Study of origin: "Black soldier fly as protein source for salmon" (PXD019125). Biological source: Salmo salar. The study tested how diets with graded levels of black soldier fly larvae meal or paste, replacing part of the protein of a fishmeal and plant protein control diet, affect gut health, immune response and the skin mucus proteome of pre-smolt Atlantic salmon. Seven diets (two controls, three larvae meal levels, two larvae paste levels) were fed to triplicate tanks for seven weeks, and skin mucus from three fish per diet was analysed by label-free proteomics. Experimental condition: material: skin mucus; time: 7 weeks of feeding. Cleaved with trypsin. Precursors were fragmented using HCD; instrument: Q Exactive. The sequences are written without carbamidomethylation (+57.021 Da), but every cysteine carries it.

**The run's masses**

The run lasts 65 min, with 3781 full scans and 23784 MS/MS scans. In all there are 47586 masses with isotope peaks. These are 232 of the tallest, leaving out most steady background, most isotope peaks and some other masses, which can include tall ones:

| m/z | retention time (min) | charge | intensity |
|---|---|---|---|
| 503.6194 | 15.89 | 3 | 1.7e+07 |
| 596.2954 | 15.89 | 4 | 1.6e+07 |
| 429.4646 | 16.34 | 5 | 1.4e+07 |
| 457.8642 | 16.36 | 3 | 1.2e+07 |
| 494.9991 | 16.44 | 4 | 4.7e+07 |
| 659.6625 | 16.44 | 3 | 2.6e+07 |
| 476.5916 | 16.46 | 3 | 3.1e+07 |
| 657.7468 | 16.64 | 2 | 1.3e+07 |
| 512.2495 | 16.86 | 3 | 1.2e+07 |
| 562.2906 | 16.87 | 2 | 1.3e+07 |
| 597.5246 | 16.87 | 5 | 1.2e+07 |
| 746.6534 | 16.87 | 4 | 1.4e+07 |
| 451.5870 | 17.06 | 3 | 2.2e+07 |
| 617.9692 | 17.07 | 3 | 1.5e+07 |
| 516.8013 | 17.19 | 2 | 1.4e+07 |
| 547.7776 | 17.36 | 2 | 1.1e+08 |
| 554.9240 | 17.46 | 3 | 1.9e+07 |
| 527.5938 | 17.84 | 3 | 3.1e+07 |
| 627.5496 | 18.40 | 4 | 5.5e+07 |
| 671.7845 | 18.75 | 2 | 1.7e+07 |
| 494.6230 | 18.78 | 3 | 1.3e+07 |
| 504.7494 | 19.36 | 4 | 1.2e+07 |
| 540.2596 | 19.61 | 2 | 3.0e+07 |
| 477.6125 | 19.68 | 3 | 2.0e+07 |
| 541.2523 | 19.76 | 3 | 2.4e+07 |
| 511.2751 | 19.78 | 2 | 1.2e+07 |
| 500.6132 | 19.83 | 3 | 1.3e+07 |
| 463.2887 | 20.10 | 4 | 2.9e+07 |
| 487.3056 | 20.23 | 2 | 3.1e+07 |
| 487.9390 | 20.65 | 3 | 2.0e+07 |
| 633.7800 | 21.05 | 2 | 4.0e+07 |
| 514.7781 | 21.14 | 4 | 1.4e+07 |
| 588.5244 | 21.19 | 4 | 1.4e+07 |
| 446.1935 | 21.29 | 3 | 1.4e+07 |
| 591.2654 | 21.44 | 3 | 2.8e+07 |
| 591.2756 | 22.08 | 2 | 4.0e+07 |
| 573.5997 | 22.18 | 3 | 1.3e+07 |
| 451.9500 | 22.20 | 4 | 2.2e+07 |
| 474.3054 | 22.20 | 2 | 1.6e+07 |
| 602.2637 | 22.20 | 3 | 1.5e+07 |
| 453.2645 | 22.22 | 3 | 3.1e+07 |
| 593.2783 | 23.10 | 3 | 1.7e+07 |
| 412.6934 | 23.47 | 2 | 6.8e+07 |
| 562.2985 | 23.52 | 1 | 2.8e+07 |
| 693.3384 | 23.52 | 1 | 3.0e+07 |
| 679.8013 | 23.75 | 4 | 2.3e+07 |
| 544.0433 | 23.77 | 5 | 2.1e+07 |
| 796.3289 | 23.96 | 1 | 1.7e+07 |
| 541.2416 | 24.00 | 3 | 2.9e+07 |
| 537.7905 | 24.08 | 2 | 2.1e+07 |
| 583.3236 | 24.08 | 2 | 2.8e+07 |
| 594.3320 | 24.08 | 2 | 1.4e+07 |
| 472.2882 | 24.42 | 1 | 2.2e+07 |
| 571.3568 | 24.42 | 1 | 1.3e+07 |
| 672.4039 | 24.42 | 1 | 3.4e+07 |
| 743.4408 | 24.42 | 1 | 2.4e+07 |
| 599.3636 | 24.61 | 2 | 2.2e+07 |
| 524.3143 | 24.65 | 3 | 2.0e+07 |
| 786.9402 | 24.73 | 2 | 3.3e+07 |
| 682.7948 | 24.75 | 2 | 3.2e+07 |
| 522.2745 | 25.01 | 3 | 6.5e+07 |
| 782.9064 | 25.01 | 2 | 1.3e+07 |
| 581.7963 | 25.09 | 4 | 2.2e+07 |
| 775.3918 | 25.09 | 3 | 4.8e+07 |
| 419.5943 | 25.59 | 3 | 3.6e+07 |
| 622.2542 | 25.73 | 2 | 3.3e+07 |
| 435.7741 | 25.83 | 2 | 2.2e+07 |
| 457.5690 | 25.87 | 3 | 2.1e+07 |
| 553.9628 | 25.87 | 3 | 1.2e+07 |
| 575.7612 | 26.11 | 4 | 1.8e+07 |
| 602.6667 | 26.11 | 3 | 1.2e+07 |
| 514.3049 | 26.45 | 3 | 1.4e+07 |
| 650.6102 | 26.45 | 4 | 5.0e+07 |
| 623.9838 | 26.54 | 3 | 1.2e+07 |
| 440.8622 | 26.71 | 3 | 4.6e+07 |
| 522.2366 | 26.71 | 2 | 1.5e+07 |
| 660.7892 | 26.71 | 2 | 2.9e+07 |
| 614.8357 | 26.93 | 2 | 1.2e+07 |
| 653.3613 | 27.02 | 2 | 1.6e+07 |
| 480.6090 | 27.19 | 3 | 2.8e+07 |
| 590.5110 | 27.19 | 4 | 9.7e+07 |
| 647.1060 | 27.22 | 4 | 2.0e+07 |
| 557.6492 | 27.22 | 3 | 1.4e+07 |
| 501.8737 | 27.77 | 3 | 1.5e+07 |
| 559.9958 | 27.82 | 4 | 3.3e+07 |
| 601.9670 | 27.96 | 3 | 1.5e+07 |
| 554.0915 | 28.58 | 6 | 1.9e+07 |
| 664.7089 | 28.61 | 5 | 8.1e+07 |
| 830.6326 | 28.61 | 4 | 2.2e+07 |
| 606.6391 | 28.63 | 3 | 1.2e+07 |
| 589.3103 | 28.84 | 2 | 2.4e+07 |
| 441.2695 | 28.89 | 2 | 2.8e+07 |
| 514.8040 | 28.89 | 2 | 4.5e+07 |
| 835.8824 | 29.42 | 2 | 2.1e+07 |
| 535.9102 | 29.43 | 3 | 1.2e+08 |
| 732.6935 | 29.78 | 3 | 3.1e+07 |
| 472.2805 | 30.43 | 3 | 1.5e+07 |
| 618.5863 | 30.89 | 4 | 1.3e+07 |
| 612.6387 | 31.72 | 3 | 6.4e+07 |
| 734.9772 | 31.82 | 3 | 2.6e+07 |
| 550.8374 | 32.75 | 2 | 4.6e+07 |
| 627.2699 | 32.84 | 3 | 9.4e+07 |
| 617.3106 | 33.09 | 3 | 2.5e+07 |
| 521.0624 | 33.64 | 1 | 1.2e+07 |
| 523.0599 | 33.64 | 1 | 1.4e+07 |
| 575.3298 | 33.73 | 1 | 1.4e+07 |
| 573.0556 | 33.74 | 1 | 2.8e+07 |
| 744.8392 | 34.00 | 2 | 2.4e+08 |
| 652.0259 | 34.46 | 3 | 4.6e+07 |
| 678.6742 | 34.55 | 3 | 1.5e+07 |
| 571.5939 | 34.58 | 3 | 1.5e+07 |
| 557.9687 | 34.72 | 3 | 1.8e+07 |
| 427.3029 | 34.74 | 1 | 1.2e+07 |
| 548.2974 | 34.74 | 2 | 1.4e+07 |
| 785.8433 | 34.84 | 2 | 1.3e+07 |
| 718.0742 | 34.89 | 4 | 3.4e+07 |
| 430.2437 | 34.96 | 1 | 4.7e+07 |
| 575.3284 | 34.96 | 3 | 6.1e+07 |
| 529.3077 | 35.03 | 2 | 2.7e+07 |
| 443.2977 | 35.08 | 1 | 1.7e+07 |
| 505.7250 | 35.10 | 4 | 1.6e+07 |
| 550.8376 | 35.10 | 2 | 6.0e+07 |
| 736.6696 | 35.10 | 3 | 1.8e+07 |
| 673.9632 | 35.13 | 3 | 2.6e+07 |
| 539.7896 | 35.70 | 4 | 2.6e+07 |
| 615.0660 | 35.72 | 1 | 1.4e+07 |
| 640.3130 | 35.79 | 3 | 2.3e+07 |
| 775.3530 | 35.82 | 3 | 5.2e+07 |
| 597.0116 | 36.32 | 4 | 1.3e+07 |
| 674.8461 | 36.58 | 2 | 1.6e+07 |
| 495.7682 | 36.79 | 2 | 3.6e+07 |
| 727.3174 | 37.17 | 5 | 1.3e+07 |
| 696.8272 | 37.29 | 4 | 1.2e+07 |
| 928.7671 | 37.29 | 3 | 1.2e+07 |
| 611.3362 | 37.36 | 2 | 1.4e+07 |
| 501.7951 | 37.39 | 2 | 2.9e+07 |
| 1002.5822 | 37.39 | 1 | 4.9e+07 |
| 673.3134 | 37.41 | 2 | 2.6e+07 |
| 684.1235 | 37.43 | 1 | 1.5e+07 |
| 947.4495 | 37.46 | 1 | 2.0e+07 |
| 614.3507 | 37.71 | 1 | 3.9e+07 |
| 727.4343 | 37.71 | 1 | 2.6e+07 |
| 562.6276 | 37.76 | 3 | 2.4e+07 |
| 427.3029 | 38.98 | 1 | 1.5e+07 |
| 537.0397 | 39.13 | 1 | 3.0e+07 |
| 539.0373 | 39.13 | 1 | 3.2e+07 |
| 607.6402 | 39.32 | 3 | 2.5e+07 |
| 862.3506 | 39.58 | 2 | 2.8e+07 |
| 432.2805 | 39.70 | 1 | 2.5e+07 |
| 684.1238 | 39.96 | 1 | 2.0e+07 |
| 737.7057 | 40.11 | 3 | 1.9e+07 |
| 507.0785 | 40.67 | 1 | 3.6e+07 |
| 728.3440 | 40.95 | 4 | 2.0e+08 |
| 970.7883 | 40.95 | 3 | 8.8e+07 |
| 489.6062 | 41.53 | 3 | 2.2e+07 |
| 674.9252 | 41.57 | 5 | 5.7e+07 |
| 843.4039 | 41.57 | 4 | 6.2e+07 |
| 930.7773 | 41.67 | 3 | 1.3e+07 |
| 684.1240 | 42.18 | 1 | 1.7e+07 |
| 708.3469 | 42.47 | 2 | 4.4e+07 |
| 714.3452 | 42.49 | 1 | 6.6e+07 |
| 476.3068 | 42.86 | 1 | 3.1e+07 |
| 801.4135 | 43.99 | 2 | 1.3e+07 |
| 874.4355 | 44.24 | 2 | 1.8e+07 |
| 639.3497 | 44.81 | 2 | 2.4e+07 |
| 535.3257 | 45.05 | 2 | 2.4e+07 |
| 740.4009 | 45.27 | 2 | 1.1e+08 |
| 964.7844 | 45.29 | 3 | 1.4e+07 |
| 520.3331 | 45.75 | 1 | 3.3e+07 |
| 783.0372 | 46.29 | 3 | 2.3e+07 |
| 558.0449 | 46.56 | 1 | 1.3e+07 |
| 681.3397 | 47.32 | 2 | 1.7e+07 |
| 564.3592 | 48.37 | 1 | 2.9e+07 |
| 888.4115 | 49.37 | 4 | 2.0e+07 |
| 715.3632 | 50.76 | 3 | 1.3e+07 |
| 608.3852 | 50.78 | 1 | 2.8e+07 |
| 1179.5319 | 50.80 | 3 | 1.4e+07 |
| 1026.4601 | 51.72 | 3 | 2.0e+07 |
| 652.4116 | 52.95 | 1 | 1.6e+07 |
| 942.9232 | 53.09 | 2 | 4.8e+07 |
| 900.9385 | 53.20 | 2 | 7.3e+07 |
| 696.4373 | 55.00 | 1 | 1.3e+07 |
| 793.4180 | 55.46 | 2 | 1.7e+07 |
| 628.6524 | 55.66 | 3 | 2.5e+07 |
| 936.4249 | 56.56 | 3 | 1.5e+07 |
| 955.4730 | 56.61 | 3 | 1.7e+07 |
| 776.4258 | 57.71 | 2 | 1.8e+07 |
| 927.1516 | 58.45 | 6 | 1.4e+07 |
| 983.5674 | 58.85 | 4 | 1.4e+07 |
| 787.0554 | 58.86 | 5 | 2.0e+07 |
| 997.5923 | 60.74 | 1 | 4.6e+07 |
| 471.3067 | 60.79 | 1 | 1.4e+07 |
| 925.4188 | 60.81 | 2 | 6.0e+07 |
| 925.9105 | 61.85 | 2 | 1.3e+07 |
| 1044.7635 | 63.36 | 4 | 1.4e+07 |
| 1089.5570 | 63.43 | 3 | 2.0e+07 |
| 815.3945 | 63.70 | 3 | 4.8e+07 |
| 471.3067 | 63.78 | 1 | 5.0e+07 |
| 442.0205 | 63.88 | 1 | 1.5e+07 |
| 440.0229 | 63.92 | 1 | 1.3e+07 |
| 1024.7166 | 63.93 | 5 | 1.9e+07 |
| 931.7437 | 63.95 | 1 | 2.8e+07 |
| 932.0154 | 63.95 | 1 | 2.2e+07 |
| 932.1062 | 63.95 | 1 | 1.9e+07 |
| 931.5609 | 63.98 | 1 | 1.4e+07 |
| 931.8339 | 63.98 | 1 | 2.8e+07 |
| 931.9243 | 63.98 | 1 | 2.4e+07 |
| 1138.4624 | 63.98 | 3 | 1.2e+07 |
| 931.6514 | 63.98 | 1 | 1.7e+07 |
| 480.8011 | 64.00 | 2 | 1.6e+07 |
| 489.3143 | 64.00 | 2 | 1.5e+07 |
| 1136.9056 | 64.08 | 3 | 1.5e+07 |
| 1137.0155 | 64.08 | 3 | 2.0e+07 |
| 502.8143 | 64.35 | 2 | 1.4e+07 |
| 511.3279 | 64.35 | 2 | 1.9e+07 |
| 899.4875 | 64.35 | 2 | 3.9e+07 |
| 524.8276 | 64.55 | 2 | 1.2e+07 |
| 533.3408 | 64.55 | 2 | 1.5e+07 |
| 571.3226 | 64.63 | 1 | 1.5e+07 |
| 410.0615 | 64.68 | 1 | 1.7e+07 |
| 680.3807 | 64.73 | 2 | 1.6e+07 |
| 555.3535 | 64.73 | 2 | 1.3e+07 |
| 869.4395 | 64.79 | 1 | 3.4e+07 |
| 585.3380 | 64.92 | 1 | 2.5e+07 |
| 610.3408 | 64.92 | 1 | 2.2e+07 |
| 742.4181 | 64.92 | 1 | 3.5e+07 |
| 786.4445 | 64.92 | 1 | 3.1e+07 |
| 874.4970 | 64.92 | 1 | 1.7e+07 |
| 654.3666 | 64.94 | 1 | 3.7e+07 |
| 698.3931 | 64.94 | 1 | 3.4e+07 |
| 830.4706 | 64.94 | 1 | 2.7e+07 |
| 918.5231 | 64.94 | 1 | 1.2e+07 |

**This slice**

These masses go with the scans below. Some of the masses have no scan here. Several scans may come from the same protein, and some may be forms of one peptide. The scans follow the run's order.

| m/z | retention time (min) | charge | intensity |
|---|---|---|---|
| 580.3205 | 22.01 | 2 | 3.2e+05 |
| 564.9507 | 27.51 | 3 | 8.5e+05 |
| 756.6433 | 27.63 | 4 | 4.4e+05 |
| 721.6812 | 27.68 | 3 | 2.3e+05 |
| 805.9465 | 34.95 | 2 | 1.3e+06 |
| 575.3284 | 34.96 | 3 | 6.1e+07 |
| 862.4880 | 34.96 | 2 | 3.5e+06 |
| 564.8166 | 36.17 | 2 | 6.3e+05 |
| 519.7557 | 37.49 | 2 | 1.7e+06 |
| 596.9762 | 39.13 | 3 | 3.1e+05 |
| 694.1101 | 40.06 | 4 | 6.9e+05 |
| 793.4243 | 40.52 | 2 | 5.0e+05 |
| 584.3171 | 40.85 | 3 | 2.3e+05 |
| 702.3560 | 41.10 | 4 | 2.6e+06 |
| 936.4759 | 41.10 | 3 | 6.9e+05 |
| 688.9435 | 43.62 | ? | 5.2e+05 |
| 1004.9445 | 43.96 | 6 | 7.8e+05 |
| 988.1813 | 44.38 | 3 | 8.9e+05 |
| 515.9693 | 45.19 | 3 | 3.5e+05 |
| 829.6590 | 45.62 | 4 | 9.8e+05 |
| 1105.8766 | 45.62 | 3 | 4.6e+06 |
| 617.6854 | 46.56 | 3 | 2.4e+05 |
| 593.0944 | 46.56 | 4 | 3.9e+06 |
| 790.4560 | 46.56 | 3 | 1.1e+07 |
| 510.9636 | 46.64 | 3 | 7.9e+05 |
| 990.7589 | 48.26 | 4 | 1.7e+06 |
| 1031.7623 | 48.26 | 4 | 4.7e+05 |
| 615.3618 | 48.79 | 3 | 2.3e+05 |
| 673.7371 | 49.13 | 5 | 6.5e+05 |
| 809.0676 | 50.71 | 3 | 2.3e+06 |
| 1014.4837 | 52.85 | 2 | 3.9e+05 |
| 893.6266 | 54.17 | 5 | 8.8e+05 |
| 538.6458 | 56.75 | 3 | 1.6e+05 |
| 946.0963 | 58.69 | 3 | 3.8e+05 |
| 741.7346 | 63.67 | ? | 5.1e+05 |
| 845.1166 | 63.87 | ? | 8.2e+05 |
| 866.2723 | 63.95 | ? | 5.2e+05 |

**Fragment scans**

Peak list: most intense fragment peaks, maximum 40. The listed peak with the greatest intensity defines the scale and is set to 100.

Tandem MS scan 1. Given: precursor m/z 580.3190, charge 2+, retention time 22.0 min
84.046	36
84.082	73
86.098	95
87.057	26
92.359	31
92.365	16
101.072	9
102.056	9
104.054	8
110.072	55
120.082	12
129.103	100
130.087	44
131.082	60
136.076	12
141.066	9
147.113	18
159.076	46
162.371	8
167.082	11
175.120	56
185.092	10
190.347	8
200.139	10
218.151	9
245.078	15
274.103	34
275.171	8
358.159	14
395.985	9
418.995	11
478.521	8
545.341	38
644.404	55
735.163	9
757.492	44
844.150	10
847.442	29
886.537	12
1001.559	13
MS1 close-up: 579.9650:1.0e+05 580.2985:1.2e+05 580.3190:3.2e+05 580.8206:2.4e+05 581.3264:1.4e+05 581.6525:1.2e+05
Rank 1: SADELVEIKR (firm)
Explained peaks:
m/z 84.046: immonium E-H2O
m/z 84.082: immonium K-NH3
m/z 86.098: immonium L/I
m/z 102.056: immonium E
m/z 131.082: a2
m/z 141.066: b2-H2O
m/z 159.076: b2
m/z 175.120: y1
m/z 245.078: int(DE)
m/z 274.103: b3
m/z 358.159: int(DEL)
m/z 545.341: y4
m/z 644.404: y5
m/z 757.492: y6
m/z 886.537: y7
m/z 1001.559: y8

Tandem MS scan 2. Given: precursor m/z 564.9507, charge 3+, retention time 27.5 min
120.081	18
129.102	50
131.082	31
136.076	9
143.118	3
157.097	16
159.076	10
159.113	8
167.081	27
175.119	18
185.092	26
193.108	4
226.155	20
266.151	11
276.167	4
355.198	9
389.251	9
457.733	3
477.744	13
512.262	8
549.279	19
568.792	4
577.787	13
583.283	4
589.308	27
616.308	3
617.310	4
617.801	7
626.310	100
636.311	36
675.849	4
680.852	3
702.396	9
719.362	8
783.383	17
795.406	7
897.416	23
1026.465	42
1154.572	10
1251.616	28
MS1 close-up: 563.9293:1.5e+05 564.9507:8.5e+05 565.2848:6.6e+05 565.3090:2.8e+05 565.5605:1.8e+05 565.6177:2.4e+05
Rank 1: SAPSVPKENFSCLTR (firm)
Explained peaks:
m/z 120.081: immonium F
m/z 131.082: a2
m/z 157.097: int(PS-CO)
m/z 159.076: b2
m/z 167.081: int(PS-H2O)
m/z 175.119: y1
m/z 185.092: int(PS)
m/z 226.155: int(PK)
m/z 276.167: y2
m/z 355.198: int(PKE)
m/z 389.251: y3
m/z 512.262: y13^3+
m/z 549.279: y4
m/z 577.787: y9^2+
m/z 616.308: int(PKENF)
m/z 617.310: y10-H2O^2+
m/z 617.801: y10-NH3^2+
m/z 626.310: y10^2+
m/z 636.311: y5
m/z 675.849: y11^2+
m/z 719.362: y12^2+
m/z 783.383: y6
m/z 897.416: y7
m/z 1026.465: y8
m/z 1154.572: y9
m/z 1251.616: y10

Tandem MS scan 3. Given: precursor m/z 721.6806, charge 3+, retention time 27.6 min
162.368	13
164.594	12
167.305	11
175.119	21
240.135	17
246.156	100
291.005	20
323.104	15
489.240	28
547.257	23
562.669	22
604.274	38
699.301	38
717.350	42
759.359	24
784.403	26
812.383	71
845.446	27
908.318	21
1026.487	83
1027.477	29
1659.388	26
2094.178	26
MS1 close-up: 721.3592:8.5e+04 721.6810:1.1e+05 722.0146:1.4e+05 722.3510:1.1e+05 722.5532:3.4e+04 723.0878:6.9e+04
Rank 1: RDEPSNIVDYEKIDQDAR (firm)
Explained peaks:
m/z 175.119: y1
m/z 246.156: y2
m/z 489.240: y4
m/z 604.274: y5
m/z 699.301: b6
m/z 717.350: y6
m/z 812.383: b7
m/z 845.446: y7
m/z 1026.487: b9

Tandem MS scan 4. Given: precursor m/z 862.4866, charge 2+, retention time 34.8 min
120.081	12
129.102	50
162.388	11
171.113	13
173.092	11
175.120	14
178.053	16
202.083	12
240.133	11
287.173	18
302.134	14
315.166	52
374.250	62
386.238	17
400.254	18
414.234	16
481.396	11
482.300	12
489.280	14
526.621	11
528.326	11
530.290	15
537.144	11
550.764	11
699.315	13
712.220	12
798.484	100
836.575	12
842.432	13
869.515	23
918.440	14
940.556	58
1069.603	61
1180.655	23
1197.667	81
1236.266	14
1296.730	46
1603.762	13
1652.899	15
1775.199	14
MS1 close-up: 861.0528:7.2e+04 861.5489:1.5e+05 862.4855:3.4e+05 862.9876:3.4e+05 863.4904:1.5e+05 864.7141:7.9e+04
Rank 1: IGSGLVQEAAPLVDKAR (firm)
Explained peaks:
m/z 171.113: b2
m/z 175.120: y1
m/z 202.083: int(GSG)
m/z 240.133: b3-H2O
m/z 287.173: a4
m/z 315.166: b4
m/z 374.250: y3
m/z 414.234: int(VDKA)
m/z 489.280: y4
m/z 798.484: y7
m/z 869.515: y8
m/z 940.556: y9
m/z 1069.603: y10
m/z 1197.667: y11
m/z 1296.730: y12

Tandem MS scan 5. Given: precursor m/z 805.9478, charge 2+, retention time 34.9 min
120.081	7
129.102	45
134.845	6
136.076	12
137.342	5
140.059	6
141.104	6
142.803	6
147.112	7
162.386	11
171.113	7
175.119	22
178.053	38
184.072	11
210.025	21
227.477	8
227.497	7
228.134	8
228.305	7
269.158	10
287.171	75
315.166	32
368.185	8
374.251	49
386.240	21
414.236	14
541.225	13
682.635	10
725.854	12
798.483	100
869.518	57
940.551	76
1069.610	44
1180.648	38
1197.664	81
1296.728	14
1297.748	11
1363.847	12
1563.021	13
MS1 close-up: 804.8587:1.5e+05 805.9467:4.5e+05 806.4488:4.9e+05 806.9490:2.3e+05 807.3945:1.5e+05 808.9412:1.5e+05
Relative to scan 4, the neutral mass is about 113.08 Da lighter. The two peak together, so the shorter may have broken off the longer in the ion source. Recurring here: that scan's y1, y3, y7, y8, y9, y10, y11 and y12.
Rank 1: GSGLVQEAAPLVDKAR (firm)
Explained peaks:
m/z 171.113: int(GL)
m/z 175.119: y1
m/z 184.072: b3-H2O
m/z 228.134: int(VQ)
m/z 287.171: a4
m/z 315.166: b4
m/z 374.251: y3
m/z 386.240: a5
m/z 414.236: b5
m/z 798.483: y7
m/z 869.518: y8
m/z 940.551: y9
m/z 1069.610: y10
m/z 1197.664: y11
m/z 1296.728: y12

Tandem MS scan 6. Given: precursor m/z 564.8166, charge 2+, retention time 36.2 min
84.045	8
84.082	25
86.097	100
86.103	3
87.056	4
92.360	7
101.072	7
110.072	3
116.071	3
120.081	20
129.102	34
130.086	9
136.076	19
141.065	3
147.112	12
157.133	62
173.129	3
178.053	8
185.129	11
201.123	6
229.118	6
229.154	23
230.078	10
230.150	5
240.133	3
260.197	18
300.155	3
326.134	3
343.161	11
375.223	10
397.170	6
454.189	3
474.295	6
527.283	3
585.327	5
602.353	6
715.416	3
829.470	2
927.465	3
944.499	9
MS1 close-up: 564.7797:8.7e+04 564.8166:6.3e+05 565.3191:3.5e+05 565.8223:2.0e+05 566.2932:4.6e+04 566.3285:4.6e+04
Rank 1: ALDNLQVDLK (firm)
Explained peaks:
m/z 84.045: immonium Q-NH3
m/z 84.082: immonium K-NH3
m/z 86.097: immonium L/I
m/z 87.056: immonium N
m/z 101.072: immonium Q
m/z 129.102: y1-H2O
m/z 130.086: y1-NH3
m/z 147.112: y1
m/z 157.133: a2
m/z 185.129: b2
m/z 201.123: int(LD-CO)
m/z 229.118: int(LD)
m/z 230.078: int(DN)
m/z 260.197: y2
m/z 300.155: b3
m/z 343.161: int(LDN)
m/z 375.223: y3
m/z 397.170: b4-NH3
m/z 474.295: y4
m/z 527.283: b5
m/z 585.327: y5-NH3
m/z 602.353: y5
m/z 829.470: y7
m/z 944.499: y8

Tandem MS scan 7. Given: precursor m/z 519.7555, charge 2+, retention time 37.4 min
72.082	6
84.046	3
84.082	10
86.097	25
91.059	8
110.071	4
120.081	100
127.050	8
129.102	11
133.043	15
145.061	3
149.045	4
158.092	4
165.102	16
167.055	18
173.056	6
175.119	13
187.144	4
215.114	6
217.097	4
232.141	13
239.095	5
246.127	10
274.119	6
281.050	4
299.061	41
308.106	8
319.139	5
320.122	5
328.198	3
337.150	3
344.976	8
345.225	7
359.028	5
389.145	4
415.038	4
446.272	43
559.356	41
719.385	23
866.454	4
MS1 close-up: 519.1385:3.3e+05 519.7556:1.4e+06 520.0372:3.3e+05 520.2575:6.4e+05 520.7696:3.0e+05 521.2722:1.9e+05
Rank 1: GDFCITLGR (firm)
Explained peaks:
m/z 86.097: immonium L/I
m/z 120.081: immonium F
m/z 133.043: immonium C(cam)
m/z 145.061: a2
m/z 158.092: y1-NH3
m/z 173.056: b2
m/z 175.119: y1
m/z 215.114: y2-NH3
m/z 232.141: y2
m/z 246.127: int(CI-CO)
m/z 274.119: int(CI)
m/z 308.106: int(FC)
m/z 320.122: b3
m/z 328.198: y3-NH3
m/z 345.225: y3
m/z 446.272: y4
m/z 559.356: y5
m/z 719.385: y6
m/z 866.454: y7

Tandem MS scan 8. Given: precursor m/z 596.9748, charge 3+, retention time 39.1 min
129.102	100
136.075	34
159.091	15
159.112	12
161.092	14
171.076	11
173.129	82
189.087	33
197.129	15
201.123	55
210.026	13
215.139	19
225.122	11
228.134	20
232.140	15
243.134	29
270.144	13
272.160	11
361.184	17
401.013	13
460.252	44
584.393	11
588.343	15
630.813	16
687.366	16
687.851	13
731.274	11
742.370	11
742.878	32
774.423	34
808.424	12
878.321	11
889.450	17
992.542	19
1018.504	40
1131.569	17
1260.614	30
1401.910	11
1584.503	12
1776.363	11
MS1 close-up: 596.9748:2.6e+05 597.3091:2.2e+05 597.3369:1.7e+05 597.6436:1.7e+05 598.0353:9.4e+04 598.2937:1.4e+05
Rank 1: TSVQIELEDWKVEGR (firm)
Explained peaks:
m/z 159.091: immonium W
m/z 161.092: a2
m/z 171.076: b2-H2O
m/z 189.087: b2
m/z 215.139: int(IE-CO)
m/z 225.122: int(IE-H2O)
m/z 228.134: int(VQ)
m/z 232.140: y2
m/z 243.134: int(IE)
m/z 270.144: b3-H2O
m/z 361.184: y3
m/z 460.252: y4
m/z 588.343: y5
m/z 630.813: y10^2+
m/z 687.366: y11^2+
m/z 742.370: y12-H2O^2+
m/z 742.878: y12-NH3^2+
m/z 774.423: y6
m/z 889.450: y7
m/z 1018.504: y8
m/z 1131.569: y9
m/z 1260.614: y10

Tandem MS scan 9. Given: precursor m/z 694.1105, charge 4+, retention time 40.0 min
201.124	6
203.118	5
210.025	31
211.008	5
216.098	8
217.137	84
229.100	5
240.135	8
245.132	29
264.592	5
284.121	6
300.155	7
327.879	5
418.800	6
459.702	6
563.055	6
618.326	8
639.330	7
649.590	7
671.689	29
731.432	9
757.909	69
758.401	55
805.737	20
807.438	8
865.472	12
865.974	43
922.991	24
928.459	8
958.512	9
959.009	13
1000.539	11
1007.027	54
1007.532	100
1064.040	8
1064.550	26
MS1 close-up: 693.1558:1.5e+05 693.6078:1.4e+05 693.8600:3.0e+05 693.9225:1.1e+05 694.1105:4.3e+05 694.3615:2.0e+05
Rank 1: LMLGETNPADSKPGSIRGDLCITLGR with an M+2 precursor (good)
Explained peaks:
m/z 201.124: int(SI)
m/z 216.098: int(TN)
m/z 217.137: a2
m/z 245.132: b2
m/z 284.121: int(PAD)
m/z 300.155: int(LGE)
m/z 639.330: y18^3+
m/z 671.689: y19^3+
m/z 757.909: y14^2+
m/z 865.472: y16^2+
m/z 865.974: y16^2+ 13C
m/z 922.991: y17^2+
m/z 958.512: y18^2+
m/z 959.009: y18^2+ 13C
m/z 1007.027: y19^2+
m/z 1007.532: y19^2+ 13C
m/z 1064.040: y20^2+
m/z 1064.550: y20^2+ 13C

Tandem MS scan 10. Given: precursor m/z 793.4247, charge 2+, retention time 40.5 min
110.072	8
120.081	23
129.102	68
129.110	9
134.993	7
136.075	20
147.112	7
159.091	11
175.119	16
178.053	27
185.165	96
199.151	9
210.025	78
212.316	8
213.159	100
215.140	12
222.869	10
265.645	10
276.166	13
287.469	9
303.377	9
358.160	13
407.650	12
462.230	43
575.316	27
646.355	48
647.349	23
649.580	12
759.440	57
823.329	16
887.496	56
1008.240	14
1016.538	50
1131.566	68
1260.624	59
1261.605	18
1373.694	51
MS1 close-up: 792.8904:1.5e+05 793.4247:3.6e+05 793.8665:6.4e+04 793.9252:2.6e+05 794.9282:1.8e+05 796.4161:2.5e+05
Rank 1: IVIEDEQLALGETR (firm)
Explained peaks:
m/z 175.119: y1
m/z 185.165: a2
m/z 213.159: b2
m/z 276.166: y2
m/z 358.160: int(IED)
m/z 462.230: y4
m/z 575.316: y5
m/z 646.355: y6
m/z 759.440: y7
m/z 887.496: y8
m/z 1016.538: y9
m/z 1131.566: y10
m/z 1260.624: y11
m/z 1373.694: y12

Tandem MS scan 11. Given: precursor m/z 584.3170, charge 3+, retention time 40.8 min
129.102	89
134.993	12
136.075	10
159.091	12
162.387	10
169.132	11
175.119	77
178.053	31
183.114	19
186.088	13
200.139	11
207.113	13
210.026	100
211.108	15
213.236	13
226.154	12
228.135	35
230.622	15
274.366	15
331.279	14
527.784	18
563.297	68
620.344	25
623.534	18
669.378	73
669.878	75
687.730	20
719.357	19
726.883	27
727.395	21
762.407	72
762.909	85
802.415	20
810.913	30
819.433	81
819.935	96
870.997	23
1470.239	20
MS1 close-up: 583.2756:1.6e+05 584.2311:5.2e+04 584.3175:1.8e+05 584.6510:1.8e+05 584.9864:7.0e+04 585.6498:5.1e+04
Rank 1: INADVLAHVVQEMRR (firm)
Explained peaks:
m/z 175.119: y1
m/z 200.139: a2
m/z 211.108: b2-NH3
m/z 228.135: b2
m/z 527.784: y8^2+
m/z 563.297: y9^2+
m/z 669.378: y11^2+
m/z 669.878: y11^2+ 13C
m/z 719.357: y5
m/z 726.883: y12^2+
m/z 762.407: y13^2+
m/z 762.909: y13^2+ 13C
m/z 810.913: y14-NH3^2+
m/z 819.433: y14^2+
m/z 819.935: y14^2+ 13C

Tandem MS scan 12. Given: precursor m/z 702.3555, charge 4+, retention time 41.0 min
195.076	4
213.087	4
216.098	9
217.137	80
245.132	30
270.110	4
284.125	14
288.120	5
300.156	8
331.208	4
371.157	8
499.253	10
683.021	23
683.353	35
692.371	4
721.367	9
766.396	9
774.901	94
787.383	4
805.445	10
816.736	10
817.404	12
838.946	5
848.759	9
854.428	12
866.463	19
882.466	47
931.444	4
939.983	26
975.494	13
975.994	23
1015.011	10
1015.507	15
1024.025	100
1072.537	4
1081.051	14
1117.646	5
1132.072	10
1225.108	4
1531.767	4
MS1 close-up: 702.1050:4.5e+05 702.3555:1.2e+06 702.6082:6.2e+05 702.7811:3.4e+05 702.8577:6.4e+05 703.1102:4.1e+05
Rank 1: LMLGETNPADSKPGSIRGDFCITLGR with an M+1 precursor (good)
Explained peaks:
m/z 216.098: int(TN)
m/z 217.137: a2
m/z 245.132: b2
m/z 270.110: int(GET-H2O)
m/z 284.125: int(PAD)
m/z 288.120: int(GET)
m/z 300.156: int(LGE)
m/z 371.157: int(PADS)
m/z 499.253: int(PADSK)
m/z 683.021: y19^3+
m/z 683.353: y19^3+ 13C
m/z 766.396: y14-NH3^2+
m/z 774.901: y14^2+
m/z 787.383: b22^3+
m/z 816.736: y23^3+
m/z 838.946: y15^2+
m/z 854.428: y24^3+
m/z 866.463: y7
m/z 882.466: y16^2+
m/z 939.983: y17^2+
m/z 975.494: y18^2+
m/z 975.994: y18^2+ 13C
m/z 1015.011: y19-H2O^2+
m/z 1015.507: y19-NH3^2+
m/z 1024.025: y19^2+
m/z 1072.537: y20-NH3^2+
m/z 1081.051: y20^2+
m/z 1531.767: y14-NH3

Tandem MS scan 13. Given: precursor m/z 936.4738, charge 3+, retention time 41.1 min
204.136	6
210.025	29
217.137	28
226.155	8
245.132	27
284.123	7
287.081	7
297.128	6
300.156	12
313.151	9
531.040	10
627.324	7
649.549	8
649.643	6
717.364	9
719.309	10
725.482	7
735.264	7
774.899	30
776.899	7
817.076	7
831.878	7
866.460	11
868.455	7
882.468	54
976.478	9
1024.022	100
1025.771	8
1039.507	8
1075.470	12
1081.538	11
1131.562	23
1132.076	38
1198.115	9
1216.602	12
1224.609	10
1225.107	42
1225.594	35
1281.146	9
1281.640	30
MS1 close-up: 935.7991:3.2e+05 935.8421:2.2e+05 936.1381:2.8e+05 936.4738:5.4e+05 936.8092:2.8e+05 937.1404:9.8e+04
Rank 1: LMLGETNPADSKPGSIRGDFCITLGR with an M+2 precursor (fair); LMLGETN[Deamidated]PADSKPGSIRGDFCITLGR with an M+1 precursor (speculative)
Explained peaks, taking the likeliest candidate:
m/z 217.137: a2
m/z 226.155: int(KP)
m/z 245.132: b2
m/z 284.123: int(PAD)
m/z 300.156: int(LGE)
m/z 313.151: int(TNP)
m/z 627.324: b6-H2O
m/z 717.364: y13-H2O^2+
m/z 774.899: y14^2+
m/z 866.460: y7
m/z 882.468: y16^2+
m/z 1024.022: y19^2+
m/z 1131.562: y21^2+
m/z 1224.609: y23^2+
m/z 1225.107: y23^2+ 13C
m/z 1281.146: y24^2+
m/z 1281.640: y24^2+ 13C

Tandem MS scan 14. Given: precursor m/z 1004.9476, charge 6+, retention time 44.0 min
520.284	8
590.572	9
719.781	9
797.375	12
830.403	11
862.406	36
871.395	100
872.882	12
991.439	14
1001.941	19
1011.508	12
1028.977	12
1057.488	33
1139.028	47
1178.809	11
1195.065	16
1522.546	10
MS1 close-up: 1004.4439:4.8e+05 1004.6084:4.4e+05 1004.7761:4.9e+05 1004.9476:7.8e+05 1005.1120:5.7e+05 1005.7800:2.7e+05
Rank 1: not identified

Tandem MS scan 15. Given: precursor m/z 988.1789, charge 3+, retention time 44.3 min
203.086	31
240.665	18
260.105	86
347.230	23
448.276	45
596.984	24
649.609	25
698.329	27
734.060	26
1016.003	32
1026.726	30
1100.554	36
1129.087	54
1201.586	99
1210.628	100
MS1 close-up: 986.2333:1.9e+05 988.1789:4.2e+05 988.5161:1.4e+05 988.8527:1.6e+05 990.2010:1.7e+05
Rank 1: no reliable match

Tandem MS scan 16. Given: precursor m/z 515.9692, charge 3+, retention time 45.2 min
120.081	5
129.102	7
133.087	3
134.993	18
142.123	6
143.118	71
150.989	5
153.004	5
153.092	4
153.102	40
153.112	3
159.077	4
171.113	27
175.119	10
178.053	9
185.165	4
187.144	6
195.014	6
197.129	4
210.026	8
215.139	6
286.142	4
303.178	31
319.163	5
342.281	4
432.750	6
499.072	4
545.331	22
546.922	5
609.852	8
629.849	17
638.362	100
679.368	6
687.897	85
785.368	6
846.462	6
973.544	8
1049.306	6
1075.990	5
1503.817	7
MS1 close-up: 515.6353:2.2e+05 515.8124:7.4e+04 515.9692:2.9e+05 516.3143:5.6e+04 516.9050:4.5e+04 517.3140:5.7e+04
Rank 1: GLVGEIIKRFEQR with an M+1 precursor (firm)
Explained peaks:
m/z 120.081: immonium F
m/z 143.118: a2
m/z 153.102: b2-H2O
m/z 171.113: b2
m/z 175.119: y1
m/z 286.142: int(VGE)
m/z 303.178: y2
m/z 545.331: y8^2+
m/z 609.852: y9^2+
m/z 629.849: y10-NH3^2+
m/z 638.362: y10^2+
m/z 687.897: y11^2+
m/z 846.462: y6-NH3

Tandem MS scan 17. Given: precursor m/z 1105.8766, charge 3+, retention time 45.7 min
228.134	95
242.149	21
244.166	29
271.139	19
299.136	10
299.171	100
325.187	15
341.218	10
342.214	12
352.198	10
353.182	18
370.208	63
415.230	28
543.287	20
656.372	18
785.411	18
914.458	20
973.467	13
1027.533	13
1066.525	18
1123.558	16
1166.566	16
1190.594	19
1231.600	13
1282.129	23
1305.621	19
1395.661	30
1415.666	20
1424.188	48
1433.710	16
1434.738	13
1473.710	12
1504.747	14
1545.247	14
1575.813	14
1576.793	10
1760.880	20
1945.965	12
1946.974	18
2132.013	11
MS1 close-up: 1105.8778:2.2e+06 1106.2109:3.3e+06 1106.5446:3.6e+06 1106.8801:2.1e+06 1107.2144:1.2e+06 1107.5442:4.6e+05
Rank 1: VQAAVGPMTESLGEGQGQAAKDYIEELQGNPK (firm)
Explained peaks:
m/z 228.134: b2
m/z 242.149: int(LQ)
m/z 244.166: y2
m/z 271.139: int(QAA)
m/z 299.171: b3
m/z 325.187: int(AVGP)
m/z 342.214: a4
m/z 352.198: b4-H2O
m/z 353.182: b4-NH3
m/z 370.208: b4
m/z 415.230: y4
m/z 543.287: y5
m/z 656.372: y6
m/z 785.411: y7
m/z 914.458: y8
m/z 973.467: y18^2+
m/z 1027.533: y9
m/z 1066.525: y20^2+
m/z 1166.566: y22^2+
m/z 1190.594: y10
m/z 1305.621: y11
m/z 1395.661: y26^2+
m/z 1415.666: y27-NH3^2+
m/z 1424.188: y27^2+
m/z 1433.710: y12
m/z 1473.710: y28^2+
m/z 1504.747: y13
m/z 1575.813: y14
m/z 1760.880: y16
m/z 1945.965: y18
m/z 1946.974: y18 13C
m/z 2132.013: y20

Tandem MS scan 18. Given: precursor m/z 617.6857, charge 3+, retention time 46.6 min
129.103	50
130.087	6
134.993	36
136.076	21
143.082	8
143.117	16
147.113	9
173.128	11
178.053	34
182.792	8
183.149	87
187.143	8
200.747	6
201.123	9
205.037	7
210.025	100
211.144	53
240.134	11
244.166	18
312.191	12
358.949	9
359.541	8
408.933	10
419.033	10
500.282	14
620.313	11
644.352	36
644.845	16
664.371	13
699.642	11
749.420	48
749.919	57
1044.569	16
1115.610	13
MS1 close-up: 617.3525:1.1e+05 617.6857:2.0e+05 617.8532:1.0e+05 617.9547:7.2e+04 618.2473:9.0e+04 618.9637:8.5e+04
Rank 1: AAPLPLTAAEEELRQIK with an M+1 precursor (good)
Explained peaks:
m/z 129.103: y1-H2O
m/z 130.087: y1-NH3
m/z 143.082: b2
m/z 147.113: y1
m/z 240.134: b3
m/z 644.352: y11^2+
m/z 749.420: y13^2+
m/z 749.919: y13^2+ 13C
m/z 1044.569: y8
m/z 1115.610: y9

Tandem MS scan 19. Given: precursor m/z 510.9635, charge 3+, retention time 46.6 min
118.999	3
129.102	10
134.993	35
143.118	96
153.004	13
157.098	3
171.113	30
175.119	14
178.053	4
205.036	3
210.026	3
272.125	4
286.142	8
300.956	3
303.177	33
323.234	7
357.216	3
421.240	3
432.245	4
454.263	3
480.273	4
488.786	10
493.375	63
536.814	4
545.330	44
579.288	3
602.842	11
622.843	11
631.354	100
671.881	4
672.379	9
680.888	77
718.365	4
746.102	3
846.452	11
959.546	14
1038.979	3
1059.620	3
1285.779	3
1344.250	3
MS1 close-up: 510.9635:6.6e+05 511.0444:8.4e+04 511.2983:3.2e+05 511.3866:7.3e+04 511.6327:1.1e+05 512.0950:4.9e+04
Rank 1: GLVGDIIKRFEQR (firm)
Explained peaks:
m/z 129.102: int(VG-CO)
m/z 143.118: a2
m/z 157.098: int(VG)
m/z 171.113: b2
m/z 175.119: y1
m/z 272.125: int(VGD)
m/z 303.177: y2
m/z 421.240: y10^3+
m/z 432.245: y6^2+
m/z 454.263: y11^3+
m/z 480.273: y7-NH3^2+
m/z 488.786: y7^2+
m/z 536.814: y8-NH3^2+
m/z 545.330: y8^2+
m/z 579.288: y4
m/z 602.842: y9^2+
m/z 622.843: y10-NH3^2+
m/z 631.354: y10^2+
m/z 671.881: y11-H2O^2+
m/z 672.379: y11-NH3^2+
m/z 680.888: y11^2+
m/z 718.365: y5-NH3
m/z 846.452: y6-NH3
m/z 959.546: y7-NH3

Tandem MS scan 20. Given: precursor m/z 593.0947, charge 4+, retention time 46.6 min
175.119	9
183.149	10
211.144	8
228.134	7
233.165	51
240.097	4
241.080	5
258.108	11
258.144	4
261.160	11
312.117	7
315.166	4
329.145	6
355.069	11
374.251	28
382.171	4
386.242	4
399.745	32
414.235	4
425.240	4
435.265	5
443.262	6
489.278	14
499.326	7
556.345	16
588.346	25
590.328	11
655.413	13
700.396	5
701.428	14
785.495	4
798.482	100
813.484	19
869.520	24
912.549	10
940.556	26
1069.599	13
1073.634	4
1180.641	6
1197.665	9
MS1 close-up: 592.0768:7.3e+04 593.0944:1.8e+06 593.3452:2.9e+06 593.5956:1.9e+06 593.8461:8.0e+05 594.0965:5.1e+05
Against scan 4, this peptide measures about 645.39 Da heavier. Recurring here: that scan's y1, y3, y4, y7, y8, y9, y10 and y11.
Rank 1: FLSAVKIGSGLVQEAAPLVDKAR (firm)
Explained peaks:
m/z 175.119: y1
m/z 183.149: int(PL-CO)
m/z 211.144: int(PL)
m/z 228.134: int(VQ)
m/z 233.165: a2
m/z 240.097: int(QE-H2O)
m/z 258.108: int(QE)
m/z 258.144: int(SAV)
m/z 261.160: b2
m/z 315.166: int(DKA)
m/z 329.145: int(QEA)
m/z 374.251: y3
m/z 386.242: int(SAVK)
m/z 399.745: y7^2+
m/z 414.235: int(VDKA)
m/z 425.240: int(PLVD)
m/z 435.265: y8^2+
m/z 443.262: b9-H2O^2+
m/z 489.278: y4
m/z 588.346: y5
m/z 590.328: y11-H2O^2+
m/z 701.428: y6
m/z 798.482: y7
m/z 869.520: y8
m/z 940.556: y9
m/z 1069.599: y10
m/z 1073.634: b11
m/z 1180.641: y11-NH3
m/z 1197.665: y11

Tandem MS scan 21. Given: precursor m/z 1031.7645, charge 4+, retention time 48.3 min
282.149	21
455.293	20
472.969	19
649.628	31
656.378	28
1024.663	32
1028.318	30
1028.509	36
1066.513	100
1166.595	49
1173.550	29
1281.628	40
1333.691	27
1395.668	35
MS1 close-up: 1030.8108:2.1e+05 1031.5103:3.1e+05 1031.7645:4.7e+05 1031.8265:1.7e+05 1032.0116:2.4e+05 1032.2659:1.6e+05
Rank 1: LMNAYSKVQAAVGPMTESLGEGQGQAAKDYIEELQGNPK with an M+1 precursor (tentative)
Explained peaks:
m/z 656.378: y6
m/z 1066.513: y20^2+
m/z 1166.595: y22^2+
m/z 1173.550: b23-NH3^2+
m/z 1281.628: y24^2+
m/z 1333.691: b13
m/z 1395.668: y26^2+

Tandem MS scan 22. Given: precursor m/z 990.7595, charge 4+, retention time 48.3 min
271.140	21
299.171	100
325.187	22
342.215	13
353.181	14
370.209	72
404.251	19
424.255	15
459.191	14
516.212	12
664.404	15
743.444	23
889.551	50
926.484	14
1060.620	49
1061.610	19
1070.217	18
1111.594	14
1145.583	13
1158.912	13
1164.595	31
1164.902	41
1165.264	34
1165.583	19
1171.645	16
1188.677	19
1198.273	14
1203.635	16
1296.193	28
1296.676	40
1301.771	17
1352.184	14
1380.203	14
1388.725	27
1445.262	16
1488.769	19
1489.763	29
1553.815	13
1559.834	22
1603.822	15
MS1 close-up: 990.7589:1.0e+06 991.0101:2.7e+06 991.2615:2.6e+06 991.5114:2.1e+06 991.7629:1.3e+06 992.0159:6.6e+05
Rank 1: VQAAVGPMTESLGQGQGQAAKDYIEELQGNPKFLSAVK (good)
Explained peaks:
m/z 271.140: int(QAA)
m/z 299.171: b3
m/z 325.187: int(AVGP)
m/z 342.215: a4
m/z 353.181: b4-NH3
m/z 370.209: b4
m/z 404.251: y4
m/z 459.191: int(PMTE)
m/z 664.404: y6
m/z 889.551: y8
m/z 1060.620: y10
m/z 1145.583: y32^3+
m/z 1164.595: y33^3+
m/z 1171.645: y11-NH3
m/z 1188.677: y11
m/z 1203.635: y22^2+
m/z 1296.193: y24^2+
m/z 1301.771: y12
m/z 1380.203: y26-NH3^2+
m/z 1388.725: y26^2+
m/z 1445.262: y27^2+
m/z 1488.769: y28^2+
m/z 1559.834: y14
m/z 1603.822: y30^2+

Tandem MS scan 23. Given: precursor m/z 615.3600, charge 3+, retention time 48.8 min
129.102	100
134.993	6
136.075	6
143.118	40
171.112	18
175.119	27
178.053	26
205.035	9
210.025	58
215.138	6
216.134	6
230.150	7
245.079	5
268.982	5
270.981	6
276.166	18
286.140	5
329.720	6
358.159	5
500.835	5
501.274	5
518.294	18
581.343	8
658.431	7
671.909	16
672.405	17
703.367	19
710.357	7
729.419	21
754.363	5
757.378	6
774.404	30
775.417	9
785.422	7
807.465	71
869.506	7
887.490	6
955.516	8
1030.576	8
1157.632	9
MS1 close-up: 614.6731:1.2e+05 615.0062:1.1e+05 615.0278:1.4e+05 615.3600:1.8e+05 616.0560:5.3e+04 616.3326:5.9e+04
Rank 1: TKGVDELTIIDILTRR with an M+1 precursor (good)
Explained peaks:
m/z 175.119: y1
m/z 230.150: b2
m/z 329.720: y5^2+
m/z 358.159: int(DEL)
m/z 501.274: b5
m/z 581.343: y15^3+
m/z 658.431: y5
m/z 671.909: y11^2+
m/z 672.405: y11^2+ 13C
m/z 729.419: y12^2+
m/z 807.465: y14^2+
m/z 869.506: y7-NH3

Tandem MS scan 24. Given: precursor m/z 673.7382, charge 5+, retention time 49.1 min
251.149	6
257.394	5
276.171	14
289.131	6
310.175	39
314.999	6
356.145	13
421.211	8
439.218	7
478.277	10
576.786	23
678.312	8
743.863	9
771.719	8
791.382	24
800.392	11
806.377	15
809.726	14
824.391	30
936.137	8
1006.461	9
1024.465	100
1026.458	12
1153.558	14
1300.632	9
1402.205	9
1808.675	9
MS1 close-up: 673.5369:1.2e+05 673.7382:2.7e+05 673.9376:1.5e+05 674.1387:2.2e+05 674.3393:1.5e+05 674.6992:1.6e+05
Rank 1: NIIHGSDSLDSANKEIALWFKPEEMVEYK with an M+1 precursor (good)
Explained peaks:
m/z 251.149: int(IH)
m/z 276.171: int(FK)
m/z 310.175: y2
m/z 356.145: int(PEE)
m/z 421.211: y3-H2O
m/z 439.218: y3
m/z 478.277: b4
m/z 576.786: y9^2+
m/z 791.382: b15^2+
m/z 806.377: b8-H2O
m/z 809.726: y20^3+
m/z 824.391: b8
m/z 1006.461: y8-H2O
m/z 1024.465: y8

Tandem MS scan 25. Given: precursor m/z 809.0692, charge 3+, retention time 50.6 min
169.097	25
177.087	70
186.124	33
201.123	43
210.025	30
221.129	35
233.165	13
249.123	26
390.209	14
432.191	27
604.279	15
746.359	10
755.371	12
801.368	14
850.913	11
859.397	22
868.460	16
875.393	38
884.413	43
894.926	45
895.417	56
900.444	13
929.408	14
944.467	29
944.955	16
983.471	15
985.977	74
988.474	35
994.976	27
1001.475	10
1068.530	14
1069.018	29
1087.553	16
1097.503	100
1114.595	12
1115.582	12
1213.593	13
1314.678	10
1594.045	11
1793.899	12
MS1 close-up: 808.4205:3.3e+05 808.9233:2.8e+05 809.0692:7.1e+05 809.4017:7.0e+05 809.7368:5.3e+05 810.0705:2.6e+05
Rank 1: GKMDATAAELVEERDTAVTFLSA (firm)
Explained peaks:
m/z 169.097: b2-NH3
m/z 177.087: y2
m/z 186.124: b2
m/z 201.123: int(VT)
m/z 221.129: int(TF-CO)
m/z 249.123: int(TF)
m/z 432.191: b4
m/z 604.279: b6
m/z 746.359: b8
m/z 859.397: b16^2+
m/z 875.393: b9
m/z 894.926: b17^2+
m/z 944.467: b18^2+
m/z 985.977: b19-H2O^2+
m/z 988.474: b10
m/z 994.976: b19^2+
m/z 1068.530: b20^2+
m/z 1087.553: b11

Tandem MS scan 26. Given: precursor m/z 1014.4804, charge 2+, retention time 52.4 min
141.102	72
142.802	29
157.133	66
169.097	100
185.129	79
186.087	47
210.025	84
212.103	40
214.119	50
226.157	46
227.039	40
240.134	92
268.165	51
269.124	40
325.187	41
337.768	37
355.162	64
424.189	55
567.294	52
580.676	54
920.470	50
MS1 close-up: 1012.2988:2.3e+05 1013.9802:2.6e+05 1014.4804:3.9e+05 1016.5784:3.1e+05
Rank 1: no confident match

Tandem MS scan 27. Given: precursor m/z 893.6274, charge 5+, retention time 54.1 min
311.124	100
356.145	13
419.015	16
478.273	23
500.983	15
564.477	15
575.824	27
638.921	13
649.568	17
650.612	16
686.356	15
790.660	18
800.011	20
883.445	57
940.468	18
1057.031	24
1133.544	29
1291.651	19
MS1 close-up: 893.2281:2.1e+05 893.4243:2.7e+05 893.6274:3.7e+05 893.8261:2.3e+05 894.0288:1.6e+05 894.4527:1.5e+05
Rank 1: NIIHGSDSLDSANKEIALWFKPEEMVEYKSCQNGFLYE with an M+2 precursor (tentative); NIIHGSDSLDSANKEIALWFKPEEMVEYKSCQN[Deamidated]GFLYE with an M+1 precursor (speculative)
Explained peaks, taking the likeliest candidate:
m/z 311.124: y2
m/z 356.145: int(PEE)
m/z 478.273: b4
m/z 883.445: b17^2+

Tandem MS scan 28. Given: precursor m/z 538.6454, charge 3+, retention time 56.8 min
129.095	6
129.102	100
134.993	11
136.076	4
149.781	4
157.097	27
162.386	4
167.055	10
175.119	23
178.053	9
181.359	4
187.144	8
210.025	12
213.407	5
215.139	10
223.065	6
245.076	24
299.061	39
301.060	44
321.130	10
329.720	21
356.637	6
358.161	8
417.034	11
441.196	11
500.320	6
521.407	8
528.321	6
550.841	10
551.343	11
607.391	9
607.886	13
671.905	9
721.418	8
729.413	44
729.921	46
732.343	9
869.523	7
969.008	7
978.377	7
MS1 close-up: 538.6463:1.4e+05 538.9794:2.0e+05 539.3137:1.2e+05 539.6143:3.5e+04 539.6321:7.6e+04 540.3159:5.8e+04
Rank 1: GVDELTIIDILTRR (firm)
Explained peaks:
m/z 129.102: a2
m/z 157.097: b2
m/z 175.119: y1
m/z 187.144: int(LT-CO)
m/z 215.139: int(LT)
m/z 245.076: int(DE)
m/z 329.720: y5^2+
m/z 358.161: int(DEL)
m/z 500.320: y8^2+
m/z 528.321: y4-NH3
m/z 550.841: y9^2+
m/z 551.343: y9^2+ 13C
m/z 607.391: y10^2+
m/z 671.905: y11^2+
m/z 729.413: y12^2+
m/z 729.921: y12^2+ 13C
m/z 869.523: y7-NH3

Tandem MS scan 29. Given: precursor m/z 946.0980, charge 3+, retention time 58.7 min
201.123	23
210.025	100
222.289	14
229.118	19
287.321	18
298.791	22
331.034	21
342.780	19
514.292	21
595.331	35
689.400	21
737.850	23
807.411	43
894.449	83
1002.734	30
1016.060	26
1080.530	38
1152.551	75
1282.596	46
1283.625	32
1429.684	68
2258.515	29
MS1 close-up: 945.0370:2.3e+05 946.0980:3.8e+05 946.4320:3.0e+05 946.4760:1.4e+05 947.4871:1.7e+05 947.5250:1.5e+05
Rank 1: LDSSNNQGYEWIFMAWSPDHSPVR (good)
Explained peaks:
m/z 201.123: a2
m/z 229.118: b2
m/z 595.331: y5
m/z 807.411: y7
m/z 894.449: y8
m/z 1080.530: y9
m/z 1282.596: y11
m/z 1429.684: y12

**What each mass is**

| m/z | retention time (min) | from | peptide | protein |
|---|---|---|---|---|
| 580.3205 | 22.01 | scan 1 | SADELVEIKR | ANX2A |
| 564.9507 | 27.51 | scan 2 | SAPSVPKENFSCLTR | a variant or close relative of Malate dehydrogenase (A0ABM3DG60) |
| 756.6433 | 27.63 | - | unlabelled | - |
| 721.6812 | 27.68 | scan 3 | RDEPSNIVDYEKIDQDAR | ANX2A |
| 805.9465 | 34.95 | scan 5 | GSGLVQEAAPLVDKAR | Apolipoprotein A-II (A0A1S3RYP1) |
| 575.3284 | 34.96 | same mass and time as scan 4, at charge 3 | IGSGLVQEAAPLVDKAR | Apolipoprotein A-II (A0A1S3RYP1) |
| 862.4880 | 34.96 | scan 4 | IGSGLVQEAAPLVDKAR | Apolipoprotein A-II (A0A1S3RYP1) |
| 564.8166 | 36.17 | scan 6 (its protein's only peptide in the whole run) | ALDNLQVDLK | CD63 (rests on one peptide) |
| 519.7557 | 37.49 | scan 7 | GDFCITLGR | NDKA |
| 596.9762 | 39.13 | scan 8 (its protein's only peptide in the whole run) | TSVQIELEDWKVEGR | TINA1 (rests on one peptide) |
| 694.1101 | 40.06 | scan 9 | LMLGETNPADSKPGSIRGDLCITLGR with an M+2 precursor | a variant or close relative of NDKA |
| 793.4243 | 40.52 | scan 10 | IVIEDEQLALGETR | TWF1 |
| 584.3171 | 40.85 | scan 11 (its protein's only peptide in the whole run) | INADVLAHVVQEMRR | Uncharacterized protein (A0A1S3SRS5) (rests on one peptide) |
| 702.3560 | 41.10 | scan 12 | LMLGETNPADSKPGSIRGDFCITLGR with an M+1 precursor | NDKA |
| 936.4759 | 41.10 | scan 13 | LMLGETNPADSKPGSIRGDFCITLGR with an M+2 precursor (uncertain) | NDKA |
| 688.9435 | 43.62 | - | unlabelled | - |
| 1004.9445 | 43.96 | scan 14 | unlabelled | - |
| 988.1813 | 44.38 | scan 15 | unlabelled | - |
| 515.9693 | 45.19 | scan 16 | GLVGEIIKRFEQR with an M+1 precursor | a variant or close relative of NDKA |
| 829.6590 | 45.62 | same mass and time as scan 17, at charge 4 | VQAAVGPMTESLGEGQGQAAKDYIEELQGNPK | Apolipoprotein A-II (A0A1S3RYP1) (or a close relative) |
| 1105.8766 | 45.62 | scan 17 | VQAAVGPMTESLGEGQGQAAKDYIEELQGNPK | Apolipoprotein A-II (A0A1S3RYP1) (or a close relative) |
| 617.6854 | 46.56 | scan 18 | AAPLPLTAAEEELRQIK with an M+1 precursor | TWF1 |
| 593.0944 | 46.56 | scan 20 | FLSAVKIGSGLVQEAAPLVDKAR | Apolipoprotein A-II (A0A1S3RYP1) |
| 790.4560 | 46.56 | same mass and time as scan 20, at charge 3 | FLSAVKIGSGLVQEAAPLVDKAR | Apolipoprotein A-II (A0A1S3RYP1) |
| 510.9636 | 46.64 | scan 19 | GLVGDIIKRFEQR | NDKA |
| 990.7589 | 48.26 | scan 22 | VQAAVGPMTESLGQGQGQAAKDYIEELQGNPKFLSAVK | Apolipoprotein A-II (A0A1S3RYP1) |
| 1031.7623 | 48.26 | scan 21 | LMNAYSKVQAAVGPMTESLGEGQGQAAKDYIEELQGNPK with an M+1 precursor (uncertain) | Apolipoprotein A-II (A0A1S3RYP1) (or a close relative), if the peptide is right |
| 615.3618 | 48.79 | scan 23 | TKGVDELTIIDILTRR with an M+1 precursor | ANX2A |
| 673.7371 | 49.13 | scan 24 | NIIHGSDSLDSANKEIALWFKPEEMVEYK with an M+1 precursor | NDKA |
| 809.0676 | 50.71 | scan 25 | GKMDATAAELVEERDTAVTFLSA | Malate dehydrogenase (A0ABM3DG60) |
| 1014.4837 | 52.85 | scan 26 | unlabelled | - |
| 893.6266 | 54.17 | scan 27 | NIIHGSDSLDSANKEIALWFKPEEMVEYKSCQNGFLYE with an M+2 precursor (uncertain) | NDKA, if the peptide is right |
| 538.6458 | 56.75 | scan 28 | GVDELTIIDILTRR | ANX2A |
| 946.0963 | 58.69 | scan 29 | LDSSNNQGYEWIFMAWSPDHSPVR | TWF1 |
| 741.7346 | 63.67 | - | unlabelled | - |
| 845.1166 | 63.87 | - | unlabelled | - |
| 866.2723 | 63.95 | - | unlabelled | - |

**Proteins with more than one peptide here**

- Scans 1, 3, 23 and 28: 4 peptides of Annexin (ANX2A, B5XBM7). These scans cover residues 47-62, 135-144 and 178-195 of its 338 residues.
- Scans 2 and 25: 2 peptides of Malate dehydrogenase (LOC106577388, A0ABM3DG60) or of its close relatives.
- Scans 4, 5, 17, 20 and 22: 5 peptides of Apolipoprotein A-II (LOC106605687, A0A1S3RYP1). These scans cover residues 93-147 of its 185 residues. 1 of the peptides could also come from a close relative. Scan 21 may belong here too.
- Scans 7, 9, 12, 13, 16, 19 and 24: 6 peptides of Nucleoside diphosphate kinase (NDKA, B5XCJ8) or of its close relatives. Scan 27 may belong here too.
- Scans 10, 18 and 29: 3 peptides of Twinfilin-1 (TWF1, B5X2M7). These scans cover residues 31-44, 74-97 and 143-159 of its 350 residues.